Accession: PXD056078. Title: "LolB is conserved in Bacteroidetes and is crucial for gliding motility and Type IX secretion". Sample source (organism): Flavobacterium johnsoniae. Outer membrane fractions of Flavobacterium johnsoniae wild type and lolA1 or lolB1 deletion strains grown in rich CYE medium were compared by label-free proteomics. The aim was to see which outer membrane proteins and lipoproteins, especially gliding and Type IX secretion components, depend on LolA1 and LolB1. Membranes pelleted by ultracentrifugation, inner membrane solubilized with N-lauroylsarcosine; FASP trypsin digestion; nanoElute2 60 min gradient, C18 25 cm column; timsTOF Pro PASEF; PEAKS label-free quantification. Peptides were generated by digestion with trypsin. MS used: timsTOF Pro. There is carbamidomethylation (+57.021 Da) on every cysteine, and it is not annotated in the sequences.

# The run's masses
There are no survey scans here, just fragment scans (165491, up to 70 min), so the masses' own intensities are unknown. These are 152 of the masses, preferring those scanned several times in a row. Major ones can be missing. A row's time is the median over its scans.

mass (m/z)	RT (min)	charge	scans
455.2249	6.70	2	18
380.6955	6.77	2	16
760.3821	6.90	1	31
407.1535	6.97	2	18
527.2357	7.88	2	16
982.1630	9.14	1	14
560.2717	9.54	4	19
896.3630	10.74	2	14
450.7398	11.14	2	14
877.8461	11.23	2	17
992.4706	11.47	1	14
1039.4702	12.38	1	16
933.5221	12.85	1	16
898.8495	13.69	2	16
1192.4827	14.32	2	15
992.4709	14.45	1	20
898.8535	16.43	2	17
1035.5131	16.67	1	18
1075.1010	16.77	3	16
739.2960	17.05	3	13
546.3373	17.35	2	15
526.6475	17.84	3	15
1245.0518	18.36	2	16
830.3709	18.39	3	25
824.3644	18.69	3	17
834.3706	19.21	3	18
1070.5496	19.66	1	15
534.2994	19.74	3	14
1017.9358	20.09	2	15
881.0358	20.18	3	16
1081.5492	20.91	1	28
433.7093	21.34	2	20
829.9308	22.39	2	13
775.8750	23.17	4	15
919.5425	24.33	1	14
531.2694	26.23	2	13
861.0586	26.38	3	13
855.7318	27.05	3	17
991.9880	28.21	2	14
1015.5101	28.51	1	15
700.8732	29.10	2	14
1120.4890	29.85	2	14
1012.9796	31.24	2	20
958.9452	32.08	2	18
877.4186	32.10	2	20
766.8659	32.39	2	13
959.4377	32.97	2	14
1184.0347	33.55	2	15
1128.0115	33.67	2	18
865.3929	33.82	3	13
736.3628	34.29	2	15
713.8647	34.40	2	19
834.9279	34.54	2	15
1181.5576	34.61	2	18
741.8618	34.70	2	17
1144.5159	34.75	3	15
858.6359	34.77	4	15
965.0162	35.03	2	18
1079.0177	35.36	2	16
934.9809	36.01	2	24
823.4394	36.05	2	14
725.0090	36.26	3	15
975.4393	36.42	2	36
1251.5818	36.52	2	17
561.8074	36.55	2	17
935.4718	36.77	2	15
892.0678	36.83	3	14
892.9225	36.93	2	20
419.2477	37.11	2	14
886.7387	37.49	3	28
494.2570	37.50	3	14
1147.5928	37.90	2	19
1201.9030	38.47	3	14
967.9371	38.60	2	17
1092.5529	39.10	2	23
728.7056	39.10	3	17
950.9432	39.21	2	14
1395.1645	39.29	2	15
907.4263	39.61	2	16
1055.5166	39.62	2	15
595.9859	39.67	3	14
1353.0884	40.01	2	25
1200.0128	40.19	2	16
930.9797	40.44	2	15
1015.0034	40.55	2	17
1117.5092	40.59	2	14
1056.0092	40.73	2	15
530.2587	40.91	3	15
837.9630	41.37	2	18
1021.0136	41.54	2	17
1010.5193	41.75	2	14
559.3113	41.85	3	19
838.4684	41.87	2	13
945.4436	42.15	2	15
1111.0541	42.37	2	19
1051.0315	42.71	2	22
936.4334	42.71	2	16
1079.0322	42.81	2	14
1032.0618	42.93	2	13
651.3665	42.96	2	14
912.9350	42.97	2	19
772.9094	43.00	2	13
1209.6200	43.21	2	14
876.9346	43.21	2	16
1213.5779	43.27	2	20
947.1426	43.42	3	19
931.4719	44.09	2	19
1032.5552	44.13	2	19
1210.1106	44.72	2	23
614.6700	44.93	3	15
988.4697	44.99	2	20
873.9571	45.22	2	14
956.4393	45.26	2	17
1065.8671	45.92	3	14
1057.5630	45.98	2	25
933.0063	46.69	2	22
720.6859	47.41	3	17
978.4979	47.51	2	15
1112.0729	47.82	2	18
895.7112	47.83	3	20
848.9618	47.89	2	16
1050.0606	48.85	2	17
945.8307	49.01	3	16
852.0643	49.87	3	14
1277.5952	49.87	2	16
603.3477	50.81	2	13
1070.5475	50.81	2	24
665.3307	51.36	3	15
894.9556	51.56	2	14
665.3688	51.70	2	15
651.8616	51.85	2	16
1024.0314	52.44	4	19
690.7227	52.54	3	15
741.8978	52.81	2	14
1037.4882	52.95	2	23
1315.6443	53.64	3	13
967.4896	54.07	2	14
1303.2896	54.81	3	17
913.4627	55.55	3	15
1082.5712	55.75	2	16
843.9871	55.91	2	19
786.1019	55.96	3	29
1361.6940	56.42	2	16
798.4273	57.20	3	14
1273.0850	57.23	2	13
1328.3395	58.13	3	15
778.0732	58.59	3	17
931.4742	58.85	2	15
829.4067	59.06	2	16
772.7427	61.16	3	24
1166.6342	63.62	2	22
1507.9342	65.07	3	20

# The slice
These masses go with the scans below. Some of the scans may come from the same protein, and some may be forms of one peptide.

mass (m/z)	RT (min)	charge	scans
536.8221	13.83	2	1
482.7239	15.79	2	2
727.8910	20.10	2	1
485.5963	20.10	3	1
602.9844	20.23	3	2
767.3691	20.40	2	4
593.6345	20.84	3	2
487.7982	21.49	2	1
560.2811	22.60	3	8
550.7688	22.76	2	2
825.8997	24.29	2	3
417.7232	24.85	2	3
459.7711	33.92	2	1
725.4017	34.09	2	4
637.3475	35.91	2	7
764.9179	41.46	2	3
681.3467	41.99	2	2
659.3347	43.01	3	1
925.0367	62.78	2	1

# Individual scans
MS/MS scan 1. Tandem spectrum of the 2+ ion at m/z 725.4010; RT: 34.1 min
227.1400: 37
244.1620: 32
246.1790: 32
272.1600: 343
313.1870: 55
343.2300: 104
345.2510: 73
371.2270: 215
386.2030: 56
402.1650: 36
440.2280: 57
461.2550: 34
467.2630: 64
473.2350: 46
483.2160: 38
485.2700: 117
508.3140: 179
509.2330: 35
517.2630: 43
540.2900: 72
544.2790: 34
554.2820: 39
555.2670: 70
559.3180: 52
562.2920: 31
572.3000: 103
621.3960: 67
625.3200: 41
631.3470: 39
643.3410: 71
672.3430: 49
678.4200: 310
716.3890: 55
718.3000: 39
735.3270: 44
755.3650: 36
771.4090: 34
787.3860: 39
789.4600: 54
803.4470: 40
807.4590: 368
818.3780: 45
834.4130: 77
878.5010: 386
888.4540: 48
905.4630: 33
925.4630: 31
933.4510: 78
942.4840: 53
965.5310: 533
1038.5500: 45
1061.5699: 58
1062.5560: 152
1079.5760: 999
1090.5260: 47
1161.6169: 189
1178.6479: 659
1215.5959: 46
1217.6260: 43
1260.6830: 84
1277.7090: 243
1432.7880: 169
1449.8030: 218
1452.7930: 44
First choice: TAVVNSAEGLYVVK
Probability correct: 0.99
Close rivals: -
Protein: Efflux transporter, RND family, MFP subunit (Fjoh_4286, A5FBW7)
Identified fragments: 1079.5760 is y10, 1178.6479 is y11, 965.5310 is y9, 878.5010 is y8, 807.4590 is y7, 272.1600 is b3, 678.4200 is y6, 1277.7090 is y12, 1449.8030 is prec, 371.2270 is b4, 1161.6169 is y11-NH3, 508.3140 is y4, 1062.5560 is y10-NH3, 485.2700 is b5, 572.3000 is b6, 1260.6830 is y12-NH3, 345.2510 is y3, 540.2900 is y10 2+, 643.3410 is b7, 555.2670 is b6-NH3, 621.3960 is y5, 467.2630 is b5-H2O, 1061.5699 is y10-H2O, 313.1870 is int. VVN, 716.3890 is prec-H2O 2+, 789.4600 is y7-H2O, 942.4840 is b10, 625.3200 is b7-H2O, 402.1650 is int. NSAE, 755.3650 is b8-NH3, 246.1790 is y2, 244.1620 is a3, 925.4630 is b10-NH3

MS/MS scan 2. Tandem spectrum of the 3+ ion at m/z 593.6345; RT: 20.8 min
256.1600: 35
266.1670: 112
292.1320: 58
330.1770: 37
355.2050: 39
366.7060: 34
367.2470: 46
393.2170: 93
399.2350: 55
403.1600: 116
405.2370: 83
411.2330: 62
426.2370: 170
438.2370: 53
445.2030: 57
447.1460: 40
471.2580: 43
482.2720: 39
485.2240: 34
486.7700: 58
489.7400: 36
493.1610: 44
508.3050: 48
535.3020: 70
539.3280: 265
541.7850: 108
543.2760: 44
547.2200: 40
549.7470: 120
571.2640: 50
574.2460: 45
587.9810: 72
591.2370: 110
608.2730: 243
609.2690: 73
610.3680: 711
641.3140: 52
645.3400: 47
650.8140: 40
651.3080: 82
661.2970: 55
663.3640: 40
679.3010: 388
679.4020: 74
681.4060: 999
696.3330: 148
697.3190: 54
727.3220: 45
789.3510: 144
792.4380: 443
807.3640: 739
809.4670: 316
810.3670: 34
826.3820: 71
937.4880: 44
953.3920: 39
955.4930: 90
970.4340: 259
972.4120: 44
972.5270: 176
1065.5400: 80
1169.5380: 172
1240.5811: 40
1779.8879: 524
First choice: KNSDYAQYQAAIAAHK
Probability correct: 0.99
Close rivals: -
Protein: Efflux transporter, RND family, MFP subunit (Fjoh_4286, A5FBW7)
Identified fragments: 681.4060 is y7, 807.3640 is b7, 610.3680 is y6, 792.4380 is y8-NH3, 679.3010 is b6, 809.4670 is y8, 539.3280 is y5, 970.4340 is b8, 608.2730 is b5, 972.5270 is y9, 1169.5380 is b10, 789.3510 is b7-H2O, 549.7470 is b9 2+, 591.2370 is b5-NH3, 955.4930 is y9-NH3, 405.2370 is y8 2+, 651.3080 is a6, 292.1320 is int. QY, 486.7700 is y9 2+, 445.2030 is b4, 661.2970 is b6-H2O, 1240.5811 is b11, 953.3920 is b8-NH3, 355.2050 is y3, 330.1770 is b3

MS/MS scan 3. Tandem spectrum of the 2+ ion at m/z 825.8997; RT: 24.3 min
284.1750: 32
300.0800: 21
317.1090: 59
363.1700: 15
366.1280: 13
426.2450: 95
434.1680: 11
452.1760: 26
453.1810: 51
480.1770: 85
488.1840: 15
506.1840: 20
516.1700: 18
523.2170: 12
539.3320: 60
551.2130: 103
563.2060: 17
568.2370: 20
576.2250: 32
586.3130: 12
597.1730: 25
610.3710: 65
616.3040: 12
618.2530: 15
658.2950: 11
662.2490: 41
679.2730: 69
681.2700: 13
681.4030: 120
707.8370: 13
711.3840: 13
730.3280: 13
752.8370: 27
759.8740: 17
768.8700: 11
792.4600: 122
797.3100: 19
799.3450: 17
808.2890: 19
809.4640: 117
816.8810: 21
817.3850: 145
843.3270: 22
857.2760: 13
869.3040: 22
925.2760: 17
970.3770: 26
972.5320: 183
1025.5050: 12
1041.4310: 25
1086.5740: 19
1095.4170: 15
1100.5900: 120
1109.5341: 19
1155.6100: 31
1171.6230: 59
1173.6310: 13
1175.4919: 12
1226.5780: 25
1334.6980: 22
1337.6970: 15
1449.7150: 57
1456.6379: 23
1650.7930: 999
Relative to scan 2, the neutral mass is about 128.10 Da lighter. Shared peaks include that scan's y5, y6, y7, y8 and y9. Shifted by that mass: scan 2's b4 to 317.1090 (b3 here), b5 to 480.1770 (b4 here), b6 to 551.2130 (b5 here), b7 to 679.2730 (b6 here), b10 to 1041.4310 (b9 here).
First choice: NSDYAQYQAAIAAHK
Probability correct: 0.99
Close rivals: -
Protein: Efflux transporter, RND family, MFP subunit (Fjoh_4286, A5FBW7)
Identified fragments: 1650.7930 is prec, 972.5320 is y9, 817.3850 is prec-NH3 2+, 681.4030 is y7, 1100.5900 is y10, 809.4640 is y8, 551.2130 is b5, 426.2450 is y4, 480.1770 is b4, 679.2730 is b6, 610.3710 is y6, 539.3320 is y5, 1171.6230 is y11, 317.1090 is b3, 1449.7150 is y13, 662.2490 is b6-NH3, 284.1750 is y2, 752.8370 is b14 2+, 452.1760 is a4, 970.3770 is b8, 1041.4310 is b9, 1334.6980 is y12, 816.8810 is prec-H2O 2+, 300.0800 is b3-NH3, 759.8740 is y14-H2O 2+, 363.1700 is int. YAQ, 1095.4170 is b10-NH3, 366.1280 is int. SDY, 523.2170 is a5, 586.3130 is y11 2+, 768.8700 is y14 2+

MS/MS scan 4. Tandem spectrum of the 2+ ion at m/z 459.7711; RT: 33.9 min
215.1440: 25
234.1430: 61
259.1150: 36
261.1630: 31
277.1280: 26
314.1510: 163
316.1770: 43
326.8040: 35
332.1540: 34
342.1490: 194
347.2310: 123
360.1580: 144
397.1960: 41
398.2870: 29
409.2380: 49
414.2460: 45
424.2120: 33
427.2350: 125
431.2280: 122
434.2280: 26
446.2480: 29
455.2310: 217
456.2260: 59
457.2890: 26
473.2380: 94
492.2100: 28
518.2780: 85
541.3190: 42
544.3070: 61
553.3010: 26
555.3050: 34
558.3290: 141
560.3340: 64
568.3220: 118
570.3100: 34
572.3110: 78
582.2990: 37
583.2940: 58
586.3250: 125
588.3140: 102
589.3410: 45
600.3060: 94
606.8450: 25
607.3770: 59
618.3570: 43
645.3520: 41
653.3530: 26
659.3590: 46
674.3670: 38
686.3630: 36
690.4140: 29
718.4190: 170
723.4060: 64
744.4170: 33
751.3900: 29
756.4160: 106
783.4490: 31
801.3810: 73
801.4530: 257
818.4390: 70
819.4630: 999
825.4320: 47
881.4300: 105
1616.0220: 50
First choice: VET(-h2o)FLLSK
Probability correct: 0.70
Close rivals: VE(-h2o)TFLLSK, probability 0.20
Localization is not certain.
Protein: Efflux transporter, RND family, MFP subunit (Fjoh_4286, A5FBW7)
Identified fragments, assuming the first: 819.4630 is y7, 801.4530 is y7-H2O, 347.2310 is y3, 473.2380 is int. ET(-h2o)FL, 572.3110 is b5, 234.1430 is y2, 607.3770 is y5, 690.4140 is y6

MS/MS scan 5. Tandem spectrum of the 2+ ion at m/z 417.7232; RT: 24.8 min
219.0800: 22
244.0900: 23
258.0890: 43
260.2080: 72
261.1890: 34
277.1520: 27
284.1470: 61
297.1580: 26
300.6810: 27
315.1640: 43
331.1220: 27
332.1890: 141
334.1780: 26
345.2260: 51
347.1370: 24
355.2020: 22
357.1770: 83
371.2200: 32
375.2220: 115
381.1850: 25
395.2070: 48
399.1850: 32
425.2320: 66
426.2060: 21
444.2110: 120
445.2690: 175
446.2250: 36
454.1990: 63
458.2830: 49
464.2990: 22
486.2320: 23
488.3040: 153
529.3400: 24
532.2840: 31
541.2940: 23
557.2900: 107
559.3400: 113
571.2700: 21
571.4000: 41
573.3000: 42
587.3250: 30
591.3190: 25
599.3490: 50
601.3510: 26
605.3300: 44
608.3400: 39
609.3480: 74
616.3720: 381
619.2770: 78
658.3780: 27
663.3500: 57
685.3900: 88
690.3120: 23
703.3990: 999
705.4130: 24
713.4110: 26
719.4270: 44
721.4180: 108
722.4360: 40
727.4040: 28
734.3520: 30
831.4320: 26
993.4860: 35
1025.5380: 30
First choice: MSGALDLK
Probability correct: 0.98
Close rivals: -
Protein: Efflux transporter, RND family, MFP subunit (Fjoh_4286, A5FBW7)
Identified fragments: 703.3990 is y7, 616.3720 is y6, 488.3040 is y4, 375.2220 is y3, 559.3400 is y5, 685.3900 is y7-H2O, 357.1770 is int. GALD, 599.3490 is y6-NH3, 258.0890 is b3-H2O, 347.1370 is b4, 219.0800 is b2

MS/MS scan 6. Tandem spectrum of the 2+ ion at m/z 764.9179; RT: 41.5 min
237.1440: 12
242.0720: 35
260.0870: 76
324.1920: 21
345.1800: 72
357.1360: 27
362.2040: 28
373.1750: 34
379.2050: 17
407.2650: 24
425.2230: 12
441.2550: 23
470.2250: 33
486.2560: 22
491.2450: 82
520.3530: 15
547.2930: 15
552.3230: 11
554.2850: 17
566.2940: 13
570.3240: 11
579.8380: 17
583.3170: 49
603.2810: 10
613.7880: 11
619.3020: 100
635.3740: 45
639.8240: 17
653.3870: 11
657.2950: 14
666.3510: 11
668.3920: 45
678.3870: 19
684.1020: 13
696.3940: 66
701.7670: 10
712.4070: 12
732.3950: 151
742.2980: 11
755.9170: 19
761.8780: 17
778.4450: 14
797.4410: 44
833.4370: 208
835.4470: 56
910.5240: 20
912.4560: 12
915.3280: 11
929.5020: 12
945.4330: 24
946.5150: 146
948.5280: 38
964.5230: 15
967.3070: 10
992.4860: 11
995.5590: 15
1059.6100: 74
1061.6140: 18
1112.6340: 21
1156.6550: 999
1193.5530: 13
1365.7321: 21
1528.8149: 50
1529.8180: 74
First choice: GSDLPLLTIQEQSK
Probability correct: 0.99
Close rivals: -
Protein: Efflux transporter, RND family, MFP subunit (Fjoh_4286, A5FBW7)
Identified fragments: 1156.6550 is y10, 833.4370 is y7, 732.3950 is y6, 946.5150 is y8, 619.3020 is y5, 491.2450 is y4, 260.0870 is b3, 1059.6100 is y9, 1529.8180 is prec M+1, 345.1800 is y3-NH3, 696.3940 is b7, 1528.8149 is prec, 583.3170 is b6, 635.3740 is y11 2+, 797.4410 is b8, 373.1750 is b4, 470.2250 is b5, 362.2040 is y3, 910.5240 is b9, 755.9170 is prec-H2O 2+, 678.3870 is b7-H2O, 929.5020 is y8-NH3, 570.3240 is y10-NH3 2+

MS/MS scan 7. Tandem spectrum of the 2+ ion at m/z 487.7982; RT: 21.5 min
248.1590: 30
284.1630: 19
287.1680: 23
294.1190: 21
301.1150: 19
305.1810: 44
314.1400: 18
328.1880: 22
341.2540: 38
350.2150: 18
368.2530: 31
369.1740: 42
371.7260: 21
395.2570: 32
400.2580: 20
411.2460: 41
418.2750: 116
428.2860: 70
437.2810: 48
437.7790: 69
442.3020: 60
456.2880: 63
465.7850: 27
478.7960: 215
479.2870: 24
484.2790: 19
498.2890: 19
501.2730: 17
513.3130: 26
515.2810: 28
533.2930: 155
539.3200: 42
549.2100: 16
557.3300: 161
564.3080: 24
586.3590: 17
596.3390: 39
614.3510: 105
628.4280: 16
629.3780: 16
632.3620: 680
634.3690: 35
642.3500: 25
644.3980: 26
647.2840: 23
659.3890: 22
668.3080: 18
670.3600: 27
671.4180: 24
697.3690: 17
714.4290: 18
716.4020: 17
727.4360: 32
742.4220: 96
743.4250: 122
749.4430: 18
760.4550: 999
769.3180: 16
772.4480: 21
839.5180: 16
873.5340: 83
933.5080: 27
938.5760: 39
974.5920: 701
First choice: TLKVDIGTK
Probability correct: 0.99
Close rivals: -
Protein: Efflux transporter, RND family, MFP subunit (Fjoh_4286, A5FBW7)
Identified fragments: 760.4550 is y7, 974.5920 is prec, 632.3620 is y6, 478.7960 is prec-H2O 2+, 557.3300 is b5, 533.2930 is y5, 743.4250 is y7-NH3, 614.3510 is y6-H2O, 873.5340 is y8, 442.3020 is b4, 305.1810 is y3, 539.3200 is b5-H2O, 341.2540 is int. LKV, 727.4360 is b7, 248.1590 is y2, 515.2810 is y5-H2O, 479.2870 is prec-NH3 2+, 287.1680 is y3-H2O, 328.1880 is int. VDI, 371.7260 is y7-H2O 2+, 400.2580 is y4-H2O

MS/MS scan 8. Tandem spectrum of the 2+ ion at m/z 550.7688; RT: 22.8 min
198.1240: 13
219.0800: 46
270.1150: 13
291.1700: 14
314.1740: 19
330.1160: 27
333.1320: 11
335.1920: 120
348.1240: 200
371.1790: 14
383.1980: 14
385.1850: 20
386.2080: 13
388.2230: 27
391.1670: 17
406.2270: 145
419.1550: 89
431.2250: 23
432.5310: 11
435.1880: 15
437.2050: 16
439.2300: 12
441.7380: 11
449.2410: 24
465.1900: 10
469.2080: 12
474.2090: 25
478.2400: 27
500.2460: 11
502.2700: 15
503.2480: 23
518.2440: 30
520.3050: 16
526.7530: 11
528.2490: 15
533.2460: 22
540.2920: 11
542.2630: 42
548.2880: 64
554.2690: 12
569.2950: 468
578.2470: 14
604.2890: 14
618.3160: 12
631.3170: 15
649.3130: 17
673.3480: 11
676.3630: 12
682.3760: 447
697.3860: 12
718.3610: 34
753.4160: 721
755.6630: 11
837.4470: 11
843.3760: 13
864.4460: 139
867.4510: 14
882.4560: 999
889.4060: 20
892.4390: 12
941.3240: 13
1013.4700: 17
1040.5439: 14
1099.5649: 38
First choice: SMEAIYATSK
Probability correct: 0.99
Close rivals: -
Protein: Efflux transporter, RND family, MFP subunit (Fjoh_4286, A5FBW7)
Identified fragments: 882.4560 is y8, 753.4160 is y7, 569.2950 is y5, 682.3760 is y6, 348.1240 is b3, 406.2270 is y4, 864.4460 is y8-H2O, 335.1920 is y3, 419.1550 is b4, 219.0800 is b2, 542.2630 is prec-NH3 2+, 388.2230 is y4-H2O, 330.1160 is b3-H2O, 449.2410 is int. IYAT, 391.1670 is a4, 441.7380 is y8 2+

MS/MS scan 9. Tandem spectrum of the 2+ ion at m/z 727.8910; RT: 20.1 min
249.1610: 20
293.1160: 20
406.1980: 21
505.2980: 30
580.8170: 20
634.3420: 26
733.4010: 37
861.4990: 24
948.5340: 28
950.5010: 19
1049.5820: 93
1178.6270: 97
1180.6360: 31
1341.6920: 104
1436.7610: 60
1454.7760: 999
First choice: LYETSKVEGTISK
Probability correct: 0.99
Close rivals: -
Protein: Efflux transporter, RND family, MFP subunit (Fjoh_4286, A5FBW7)
Identified fragments: 1454.7760 is prec, 1341.6920 is y12, 1178.6270 is y11, 1049.5820 is y10, 733.4010 is y7, 505.2980 is y5, 948.5340 is y9, 634.3420 is y6, 861.4990 is y8, 406.1980 is b3, 249.1610 is a2, 580.8170 is y11-H2O 2+

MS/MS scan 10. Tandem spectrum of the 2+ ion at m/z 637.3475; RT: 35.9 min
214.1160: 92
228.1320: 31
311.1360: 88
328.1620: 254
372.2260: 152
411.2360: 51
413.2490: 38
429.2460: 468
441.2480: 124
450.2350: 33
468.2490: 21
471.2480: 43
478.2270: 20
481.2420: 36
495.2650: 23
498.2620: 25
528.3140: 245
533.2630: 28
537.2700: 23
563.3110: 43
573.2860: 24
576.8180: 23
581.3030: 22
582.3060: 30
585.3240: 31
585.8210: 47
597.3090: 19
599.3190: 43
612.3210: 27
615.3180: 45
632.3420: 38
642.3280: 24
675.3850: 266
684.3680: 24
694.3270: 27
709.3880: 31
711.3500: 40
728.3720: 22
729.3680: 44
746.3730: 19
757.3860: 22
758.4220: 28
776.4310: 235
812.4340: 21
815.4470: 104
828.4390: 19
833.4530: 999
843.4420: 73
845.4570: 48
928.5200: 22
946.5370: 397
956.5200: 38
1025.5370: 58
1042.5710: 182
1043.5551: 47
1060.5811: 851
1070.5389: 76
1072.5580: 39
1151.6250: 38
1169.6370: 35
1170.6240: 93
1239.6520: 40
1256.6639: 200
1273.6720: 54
First choice: NVNLGTFVGPAGK
Probability correct: 0.99
Close rivals: -
Protein: Efflux transporter, RND family, MFP subunit (Fjoh_4286, A5FBW7)
Identified fragments: 833.4530 is y9, 1060.5811 is y11, 429.2460 is y5, 946.5370 is y10, 675.3850 is y7, 328.1620 is b3, 528.3140 is y6, 776.4310 is y8, 1042.5710 is y11-H2O, 372.2260 is y4, 441.2480 is b4, 815.4470 is y9-H2O, 214.1160 is b2, 311.1360 is b3-NH3, 845.4570 is b8, 1043.5551 is y11-NH3, 729.3680 is b7-NH3, 599.3190 is b6, 413.2490 is a4, 481.2420 is b5-NH3, 758.4220 is y8-H2O, 498.2620 is b5, 581.3030 is b6-H2O, 928.5200 is y10-H2O, 728.3720 is b7-H2O, 746.3730 is b7, 828.4390 is b8-NH3

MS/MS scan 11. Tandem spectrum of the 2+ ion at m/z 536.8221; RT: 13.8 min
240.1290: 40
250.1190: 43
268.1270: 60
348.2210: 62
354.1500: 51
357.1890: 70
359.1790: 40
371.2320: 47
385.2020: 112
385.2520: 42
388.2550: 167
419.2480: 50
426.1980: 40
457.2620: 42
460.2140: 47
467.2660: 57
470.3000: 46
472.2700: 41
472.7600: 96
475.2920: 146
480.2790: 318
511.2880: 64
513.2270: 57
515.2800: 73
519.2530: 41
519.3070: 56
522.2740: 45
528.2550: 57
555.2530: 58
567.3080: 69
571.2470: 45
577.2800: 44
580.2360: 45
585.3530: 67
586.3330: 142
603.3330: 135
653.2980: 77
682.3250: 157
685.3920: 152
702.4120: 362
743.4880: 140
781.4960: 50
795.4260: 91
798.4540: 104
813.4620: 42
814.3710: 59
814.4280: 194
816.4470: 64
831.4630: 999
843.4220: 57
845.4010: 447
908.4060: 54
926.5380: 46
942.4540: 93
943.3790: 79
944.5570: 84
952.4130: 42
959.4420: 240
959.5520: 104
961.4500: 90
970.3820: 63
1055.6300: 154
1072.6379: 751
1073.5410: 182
First choice: LKEVQSLQK
Probability correct: 0.99
Close rivals: -
Protein: Transporter (BKM63_07715, A0A1J7BVV1)
Identified fragments: 831.4630 is y7, 1072.6379 is prec, 702.4120 is y6, 480.2790 is y8 2+, 814.4280 is y7-NH3, 388.2550 is y3, 685.3920 is b6, 475.2920 is y4, 586.3330 is y5-NH3, 959.5520 is y8, 371.2320 is b3, 926.5380 is b8, 470.3000 is b4, 813.4620 is y7-H2O

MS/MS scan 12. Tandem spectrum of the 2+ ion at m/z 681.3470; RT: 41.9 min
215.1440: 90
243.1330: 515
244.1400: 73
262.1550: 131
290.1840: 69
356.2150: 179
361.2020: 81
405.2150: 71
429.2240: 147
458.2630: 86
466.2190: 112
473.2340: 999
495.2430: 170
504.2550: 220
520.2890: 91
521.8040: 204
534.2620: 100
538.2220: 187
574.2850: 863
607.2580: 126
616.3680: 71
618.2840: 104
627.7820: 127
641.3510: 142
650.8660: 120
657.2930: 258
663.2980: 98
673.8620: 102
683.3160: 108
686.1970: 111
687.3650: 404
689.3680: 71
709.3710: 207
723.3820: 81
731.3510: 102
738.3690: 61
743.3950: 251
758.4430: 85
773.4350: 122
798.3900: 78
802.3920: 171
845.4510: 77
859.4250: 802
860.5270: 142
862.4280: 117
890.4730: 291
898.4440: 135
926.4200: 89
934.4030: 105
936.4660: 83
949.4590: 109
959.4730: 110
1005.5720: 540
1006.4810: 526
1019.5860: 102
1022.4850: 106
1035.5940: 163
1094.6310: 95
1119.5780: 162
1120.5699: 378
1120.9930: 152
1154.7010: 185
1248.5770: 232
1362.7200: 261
First choice: IEIFGDLTPNDK
Probability correct: 0.99
Close rivals: -
Protein: Efflux transporter, RND family, MFP subunit (Fjoh_4286, A5FBW7)
Identified fragments: 473.2340 is y4, 574.2850 is y5, 1006.4810 is y9, 243.1330 is b2, 687.3650 is y6, 356.2150 is b3, 802.3920 is y7

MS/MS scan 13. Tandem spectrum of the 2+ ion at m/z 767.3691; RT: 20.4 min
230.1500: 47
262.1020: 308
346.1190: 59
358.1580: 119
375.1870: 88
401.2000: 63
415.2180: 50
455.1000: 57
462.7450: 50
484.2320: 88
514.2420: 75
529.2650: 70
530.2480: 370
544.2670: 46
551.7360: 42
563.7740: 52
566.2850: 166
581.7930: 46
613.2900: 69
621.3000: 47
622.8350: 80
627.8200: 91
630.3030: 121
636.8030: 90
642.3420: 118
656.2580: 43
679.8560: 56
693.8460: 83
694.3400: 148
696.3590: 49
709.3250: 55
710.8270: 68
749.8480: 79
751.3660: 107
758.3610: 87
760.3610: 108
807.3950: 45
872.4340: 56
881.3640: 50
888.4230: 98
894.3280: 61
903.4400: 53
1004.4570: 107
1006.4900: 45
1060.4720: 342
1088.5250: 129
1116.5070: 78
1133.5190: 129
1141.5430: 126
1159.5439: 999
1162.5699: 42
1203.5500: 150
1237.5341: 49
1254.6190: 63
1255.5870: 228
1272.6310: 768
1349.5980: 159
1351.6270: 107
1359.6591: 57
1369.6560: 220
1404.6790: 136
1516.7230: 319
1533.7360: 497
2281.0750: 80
First choice: IASEETKEGDVINE
Probability correct: 0.99
Close rivals: -
Protein: Efflux transporter, RND family, MFP subunit (Fjoh_4286, A5FBW7)
Identified fragments: 1159.5439 is b11, 1272.6310 is b12, 530.2480 is b5, 1060.4720 is b10, 262.1020 is y2, 1255.5870 is b12-NH3, 1369.6560 is b13-NH3, 1349.5980 is y12, 1133.5190 is y10, 1141.5430 is b11-H2O, 358.1580 is y3-NH3, 888.4230 is b8, 627.8200 is b12-H2O 2+, 375.1870 is y3, 758.3610 is prec-H2O 2+, 693.8460 is b13 2+, 1116.5070 is y10-NH3, 613.2900 is b6-H2O, 710.8270 is y13 2+, 1254.6190 is b12-H2O, 401.2000 is b4, 903.4400 is y8, 230.1500 is int. TK

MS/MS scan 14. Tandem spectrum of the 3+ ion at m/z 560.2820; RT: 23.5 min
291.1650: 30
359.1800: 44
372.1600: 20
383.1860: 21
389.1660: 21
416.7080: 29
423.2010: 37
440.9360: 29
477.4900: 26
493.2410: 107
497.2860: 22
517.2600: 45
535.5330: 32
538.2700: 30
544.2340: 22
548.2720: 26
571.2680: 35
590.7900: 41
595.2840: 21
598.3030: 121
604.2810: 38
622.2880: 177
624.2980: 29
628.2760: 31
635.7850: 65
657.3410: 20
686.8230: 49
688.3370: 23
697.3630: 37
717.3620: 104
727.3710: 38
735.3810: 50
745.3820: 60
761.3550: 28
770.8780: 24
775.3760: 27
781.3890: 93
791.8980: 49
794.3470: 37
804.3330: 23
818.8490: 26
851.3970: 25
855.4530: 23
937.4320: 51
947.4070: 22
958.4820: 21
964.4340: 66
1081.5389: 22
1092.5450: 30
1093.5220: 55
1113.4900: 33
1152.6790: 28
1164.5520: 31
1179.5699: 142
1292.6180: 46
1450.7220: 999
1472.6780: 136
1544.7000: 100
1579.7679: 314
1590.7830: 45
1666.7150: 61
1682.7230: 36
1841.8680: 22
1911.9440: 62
First choice: VEGTISKNDLEMASGK
Probability correct: 0.99
Close rivals: -
Protein: Efflux transporter, RND family, MFP subunit (Fjoh_4286, A5FBW7)
Identified fragments: 1450.7220 is y14, 1579.7679 is y15, 622.2880 is y6, 1179.5699 is y11, 493.2410 is y5, 717.3620 is y7-H2O, 781.3890 is y15-H2O 2+, 964.4340 is y9, 735.3810 is y7, 359.1800 is y7-H2O 2+, 604.2810 is y6-H2O, 697.3630 is y13 2+, 1092.5450 is y10, 291.1650 is y3, 688.3370 is y13-H2O 2+, 947.4070 is y9-NH3

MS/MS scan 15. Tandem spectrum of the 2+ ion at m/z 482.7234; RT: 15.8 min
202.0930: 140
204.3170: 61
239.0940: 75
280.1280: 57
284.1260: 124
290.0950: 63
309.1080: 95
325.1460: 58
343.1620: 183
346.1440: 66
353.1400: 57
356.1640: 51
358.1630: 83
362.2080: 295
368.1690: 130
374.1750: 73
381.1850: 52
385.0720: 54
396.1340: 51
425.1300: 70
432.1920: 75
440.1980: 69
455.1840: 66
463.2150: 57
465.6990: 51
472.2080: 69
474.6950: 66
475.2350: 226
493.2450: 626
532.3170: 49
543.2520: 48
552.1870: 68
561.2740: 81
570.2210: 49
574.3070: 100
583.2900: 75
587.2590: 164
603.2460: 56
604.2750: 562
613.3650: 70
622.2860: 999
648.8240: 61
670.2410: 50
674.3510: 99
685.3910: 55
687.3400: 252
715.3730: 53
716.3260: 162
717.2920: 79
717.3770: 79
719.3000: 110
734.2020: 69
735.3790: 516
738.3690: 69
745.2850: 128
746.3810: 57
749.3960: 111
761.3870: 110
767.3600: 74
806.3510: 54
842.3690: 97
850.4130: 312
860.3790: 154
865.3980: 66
Compared with scan 14, the neutral mass is about 714.39 Da lighter. The peaks in common include that scan's y5, y6 and y7.
First choice: NDLEMASGK
Probability correct: 0.99
Close rivals: -
Protein: Efflux transporter, RND family, MFP subunit (Fjoh_4286, A5FBW7)
Identified fragments: 622.2860 is y6, 493.2450 is y5, 604.2750 is y6-H2O, 735.3790 is y7, 850.4130 is y8, 362.2080 is y4, 475.2350 is y5-H2O, 343.1620 is b3, 358.1630 is int. DLE, 717.3770 is y7-H2O, 374.1750 is int. LEM, 472.2080 is b4, 455.1840 is b4-NH3, 325.1460 is b3-H2O, 603.2460 is b5, 356.1640 is int. LEM-H2O

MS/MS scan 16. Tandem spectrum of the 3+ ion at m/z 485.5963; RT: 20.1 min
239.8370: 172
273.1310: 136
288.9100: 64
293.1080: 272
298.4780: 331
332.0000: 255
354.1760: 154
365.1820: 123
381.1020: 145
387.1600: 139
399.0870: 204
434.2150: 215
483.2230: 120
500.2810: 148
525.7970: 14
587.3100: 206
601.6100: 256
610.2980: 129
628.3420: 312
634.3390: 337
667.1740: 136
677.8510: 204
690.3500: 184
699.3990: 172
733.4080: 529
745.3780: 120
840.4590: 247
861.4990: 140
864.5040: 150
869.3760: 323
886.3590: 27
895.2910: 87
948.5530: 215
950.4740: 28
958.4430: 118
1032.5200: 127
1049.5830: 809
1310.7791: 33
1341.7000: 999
Same neutral mass as scan 9, at another charge and at about the same time. Shared peaks include scan 9's y6, y7, y8, y9, y10 and y12.
First choice: LYETSKVEGTISK
Probability correct: 0.99
Close rivals: -
Protein: Efflux transporter, RND family, MFP subunit (Fjoh_4286, A5FBW7)
Identified fragments: 1341.7000 is y12, 1049.5830 is y10, 733.4080 is y7, 634.3390 is y6, 948.5530 is y9, 861.4990 is y8, 950.4740 is b8

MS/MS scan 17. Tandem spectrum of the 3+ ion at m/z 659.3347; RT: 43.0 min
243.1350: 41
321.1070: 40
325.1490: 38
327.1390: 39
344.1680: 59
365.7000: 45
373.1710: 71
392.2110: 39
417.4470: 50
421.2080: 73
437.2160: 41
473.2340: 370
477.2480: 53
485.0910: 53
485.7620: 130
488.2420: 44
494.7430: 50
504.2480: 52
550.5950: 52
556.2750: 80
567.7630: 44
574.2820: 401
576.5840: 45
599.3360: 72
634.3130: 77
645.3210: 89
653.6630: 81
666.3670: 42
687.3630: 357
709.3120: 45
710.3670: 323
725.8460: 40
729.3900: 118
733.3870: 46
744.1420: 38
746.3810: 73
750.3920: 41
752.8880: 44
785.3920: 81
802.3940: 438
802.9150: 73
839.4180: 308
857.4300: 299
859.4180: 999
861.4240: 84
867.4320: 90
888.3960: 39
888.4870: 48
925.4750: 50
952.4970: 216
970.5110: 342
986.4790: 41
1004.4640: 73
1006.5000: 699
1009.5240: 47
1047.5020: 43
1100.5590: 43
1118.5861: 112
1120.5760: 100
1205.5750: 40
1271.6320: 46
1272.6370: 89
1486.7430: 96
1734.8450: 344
Against scan 12, this peptide measures about 614.30 Da heavier. Recurring here: scan 12's y4, y5, y6, y7 and y9. Shifted by that mass: scan 12's b2 to 857.4300 (b7 here), b3 to 970.5110 (b8 here).
First choice: EIEDKIEIFGDLTPNDK
Probability correct: 0.99
Close rivals: -
Protein: Efflux transporter, RND family, MFP subunit (Fjoh_4286, A5FBW7)
Identified fragments: 859.4180 is y8, 1006.5000 is y9, 802.3940 is y7, 574.2820 is y5, 473.2340 is y4, 687.3630 is y6, 970.5110 is b8, 710.3670 is b6-H2O, 839.4180 is b7-H2O, 857.4300 is b7, 952.4970 is b8-H2O, 485.7620 is b8 2+, 1486.7430 is b13-NH3, 867.4320 is y15 2+, 645.3210 is b11 2+, 653.6630 is prec-NH3 3+, 556.2750 is y5-H2O, 802.9150 is y14 2+, 421.2080 is y8-H2O 2+, 373.1710 is int. EDK, 477.2480 is b8-NH3 2+, 494.7430 is y9-H2O 2+, 1271.6320 is b11-H2O, 1100.5590 is b9-NH3, 243.1350 is b2

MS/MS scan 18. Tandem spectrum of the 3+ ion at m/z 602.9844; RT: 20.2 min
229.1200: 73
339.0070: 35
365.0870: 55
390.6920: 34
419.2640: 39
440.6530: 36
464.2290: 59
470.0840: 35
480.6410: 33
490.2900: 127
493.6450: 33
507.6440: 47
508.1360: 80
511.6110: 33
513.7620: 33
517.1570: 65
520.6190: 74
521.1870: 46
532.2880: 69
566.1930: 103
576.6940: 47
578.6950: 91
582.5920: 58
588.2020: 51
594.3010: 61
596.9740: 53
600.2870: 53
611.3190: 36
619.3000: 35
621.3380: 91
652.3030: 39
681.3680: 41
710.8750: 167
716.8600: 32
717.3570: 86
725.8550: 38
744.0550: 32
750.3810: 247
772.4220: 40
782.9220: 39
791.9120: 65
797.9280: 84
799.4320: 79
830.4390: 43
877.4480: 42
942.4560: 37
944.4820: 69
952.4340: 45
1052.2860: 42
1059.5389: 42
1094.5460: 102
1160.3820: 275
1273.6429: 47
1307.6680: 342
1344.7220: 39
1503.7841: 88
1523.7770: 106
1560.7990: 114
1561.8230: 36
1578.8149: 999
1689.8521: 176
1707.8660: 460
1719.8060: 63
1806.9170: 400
Against scan 14, the neutral mass is about 128.11 Da heavier. Shifted by that mass: that scan's y3 to 419.2640 (y4 here), y5 to 621.3380 (y6 here), y6 to 750.3810 (y7 here), y11 to 1307.6680 (y12 here), y14 to 1578.8149 (y15 here).
First choice: VEGTISKNDLEMASGKK
Probability correct: 0.99
Close rivals: -
Protein: Efflux transporter, RND family, MFP subunit (Fjoh_4286, A5FBW7)
Identified fragments: 1578.8149 is y15, 1707.8660 is y16, 1307.6680 is y12, 750.3810 is y7, 1689.8521 is y16-H2O, 710.8750 is y13 2+, 490.2900 is y5, 1560.7990 is y15-H2O, 621.3380 is y6, 1503.7841 is y14-H2O, 229.1200 is b2, 944.4820 is b9, 464.2290 is b9-NH3 2+, 596.9740 is prec-H2O 3+, 419.2640 is y4

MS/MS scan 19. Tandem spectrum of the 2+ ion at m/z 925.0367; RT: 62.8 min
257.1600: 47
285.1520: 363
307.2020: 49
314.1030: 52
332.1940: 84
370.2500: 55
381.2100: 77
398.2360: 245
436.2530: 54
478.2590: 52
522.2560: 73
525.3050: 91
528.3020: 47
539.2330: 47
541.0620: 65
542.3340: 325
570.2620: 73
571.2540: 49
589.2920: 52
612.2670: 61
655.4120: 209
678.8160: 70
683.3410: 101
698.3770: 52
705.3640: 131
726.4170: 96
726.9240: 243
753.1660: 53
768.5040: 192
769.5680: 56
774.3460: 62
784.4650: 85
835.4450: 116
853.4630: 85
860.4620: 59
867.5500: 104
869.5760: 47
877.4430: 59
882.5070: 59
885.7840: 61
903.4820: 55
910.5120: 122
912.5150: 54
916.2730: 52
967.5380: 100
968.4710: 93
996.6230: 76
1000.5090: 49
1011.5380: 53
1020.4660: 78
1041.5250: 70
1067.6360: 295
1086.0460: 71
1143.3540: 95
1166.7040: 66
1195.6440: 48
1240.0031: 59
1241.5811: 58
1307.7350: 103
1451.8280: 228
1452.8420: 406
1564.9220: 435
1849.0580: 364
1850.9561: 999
First choice: GNLLPGMVAEVLLPLNAK
Probability correct: 0.99
Close rivals: -
Protein: Efflux transporter, RND family, MFP subunit (Fjoh_4286, A5FBW7)
Identified fragments: 1564.9220 is y15, 1849.0580 is prec, 285.1520 is b3, 542.3340 is y5, 1067.6360 is y10, 398.2360 is b4, 1451.8280 is y14, 655.4120 is y6, 768.5040 is y7, 835.4450 is b9-H2O, 867.5500 is y8, 1307.7350 is b13, 683.3410 is b7, 726.4170 is y14 2+, 525.3050 is y5-NH3, 853.4630 is b9, 332.1940 is y3, 381.2100 is b4-NH3, 996.6230 is y9, 1166.7040 is y11, 478.2590 is b5-NH3, 257.1600 is a3

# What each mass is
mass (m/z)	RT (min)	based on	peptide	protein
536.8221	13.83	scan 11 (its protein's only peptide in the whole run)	LKEVQSLQK	Transporter (A0A1J7BVV1) (rests on one peptide)
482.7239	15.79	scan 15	NDLEMASGK	Efflux transporter, RND family, MFP subunit (A5FBW7)
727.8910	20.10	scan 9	LYETSKVEGTISK	Efflux transporter, RND family, MFP subunit (A5FBW7)
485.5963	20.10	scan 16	LYETSKVEGTISK	Efflux transporter, RND family, MFP subunit (A5FBW7)
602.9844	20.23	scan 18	VEGTISKNDLEMASGKK	Efflux transporter, RND family, MFP subunit (A5FBW7)
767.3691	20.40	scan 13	IASEETKEGDVINE	Efflux transporter, RND family, MFP subunit (A5FBW7)
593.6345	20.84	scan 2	KNSDYAQYQAAIAAHK	Efflux transporter, RND family, MFP subunit (A5FBW7)
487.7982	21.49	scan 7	TLKVDIGTK	Efflux transporter, RND family, MFP subunit (A5FBW7)
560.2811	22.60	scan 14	VEGTISKNDLEMASGK	Efflux transporter, RND family, MFP subunit (A5FBW7)
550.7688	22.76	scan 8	SMEAIYATSK	Efflux transporter, RND family, MFP subunit (A5FBW7)
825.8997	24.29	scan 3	NSDYAQYQAAIAAHK	Efflux transporter, RND family, MFP subunit (A5FBW7)
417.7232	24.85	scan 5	MSGALDLK	Efflux transporter, RND family, MFP subunit (A5FBW7)
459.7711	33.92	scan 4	VET(-h2o)FLLSK (site uncertain)	Efflux transporter, RND family, MFP subunit (A5FBW7)
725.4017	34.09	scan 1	TAVVNSAEGLYVVK	Efflux transporter, RND family, MFP subunit (A5FBW7)
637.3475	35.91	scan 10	NVNLGTFVGPAGK	Efflux transporter, RND family, MFP subunit (A5FBW7)
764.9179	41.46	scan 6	GSDLPLLTIQEQSK	Efflux transporter, RND family, MFP subunit (A5FBW7)
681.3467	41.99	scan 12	IEIFGDLTPNDK	Efflux transporter, RND family, MFP subunit (A5FBW7)
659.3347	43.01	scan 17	EIEDKIEIFGDLTPNDK	Efflux transporter, RND family, MFP subunit (A5FBW7)
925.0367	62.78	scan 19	GNLLPGMVAEVLLPLNAK	Efflux transporter, RND family, MFP subunit (A5FBW7)

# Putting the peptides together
- Scans 1, 2, 3, 4, 5, 6, 7, 8, 9, 10, 12, 13, 14, 15, 16, 17, 18 and 19: 17 peptides of Efflux transporter, RND family, MFP subunit (Fjoh_4286, A5FBW7). These scans cover residues 37-44, 75-83, 111-120, 126-163, 186-212, 251-258, 273-290, 299-312, 328-344 and 348-361 of its 361 residues.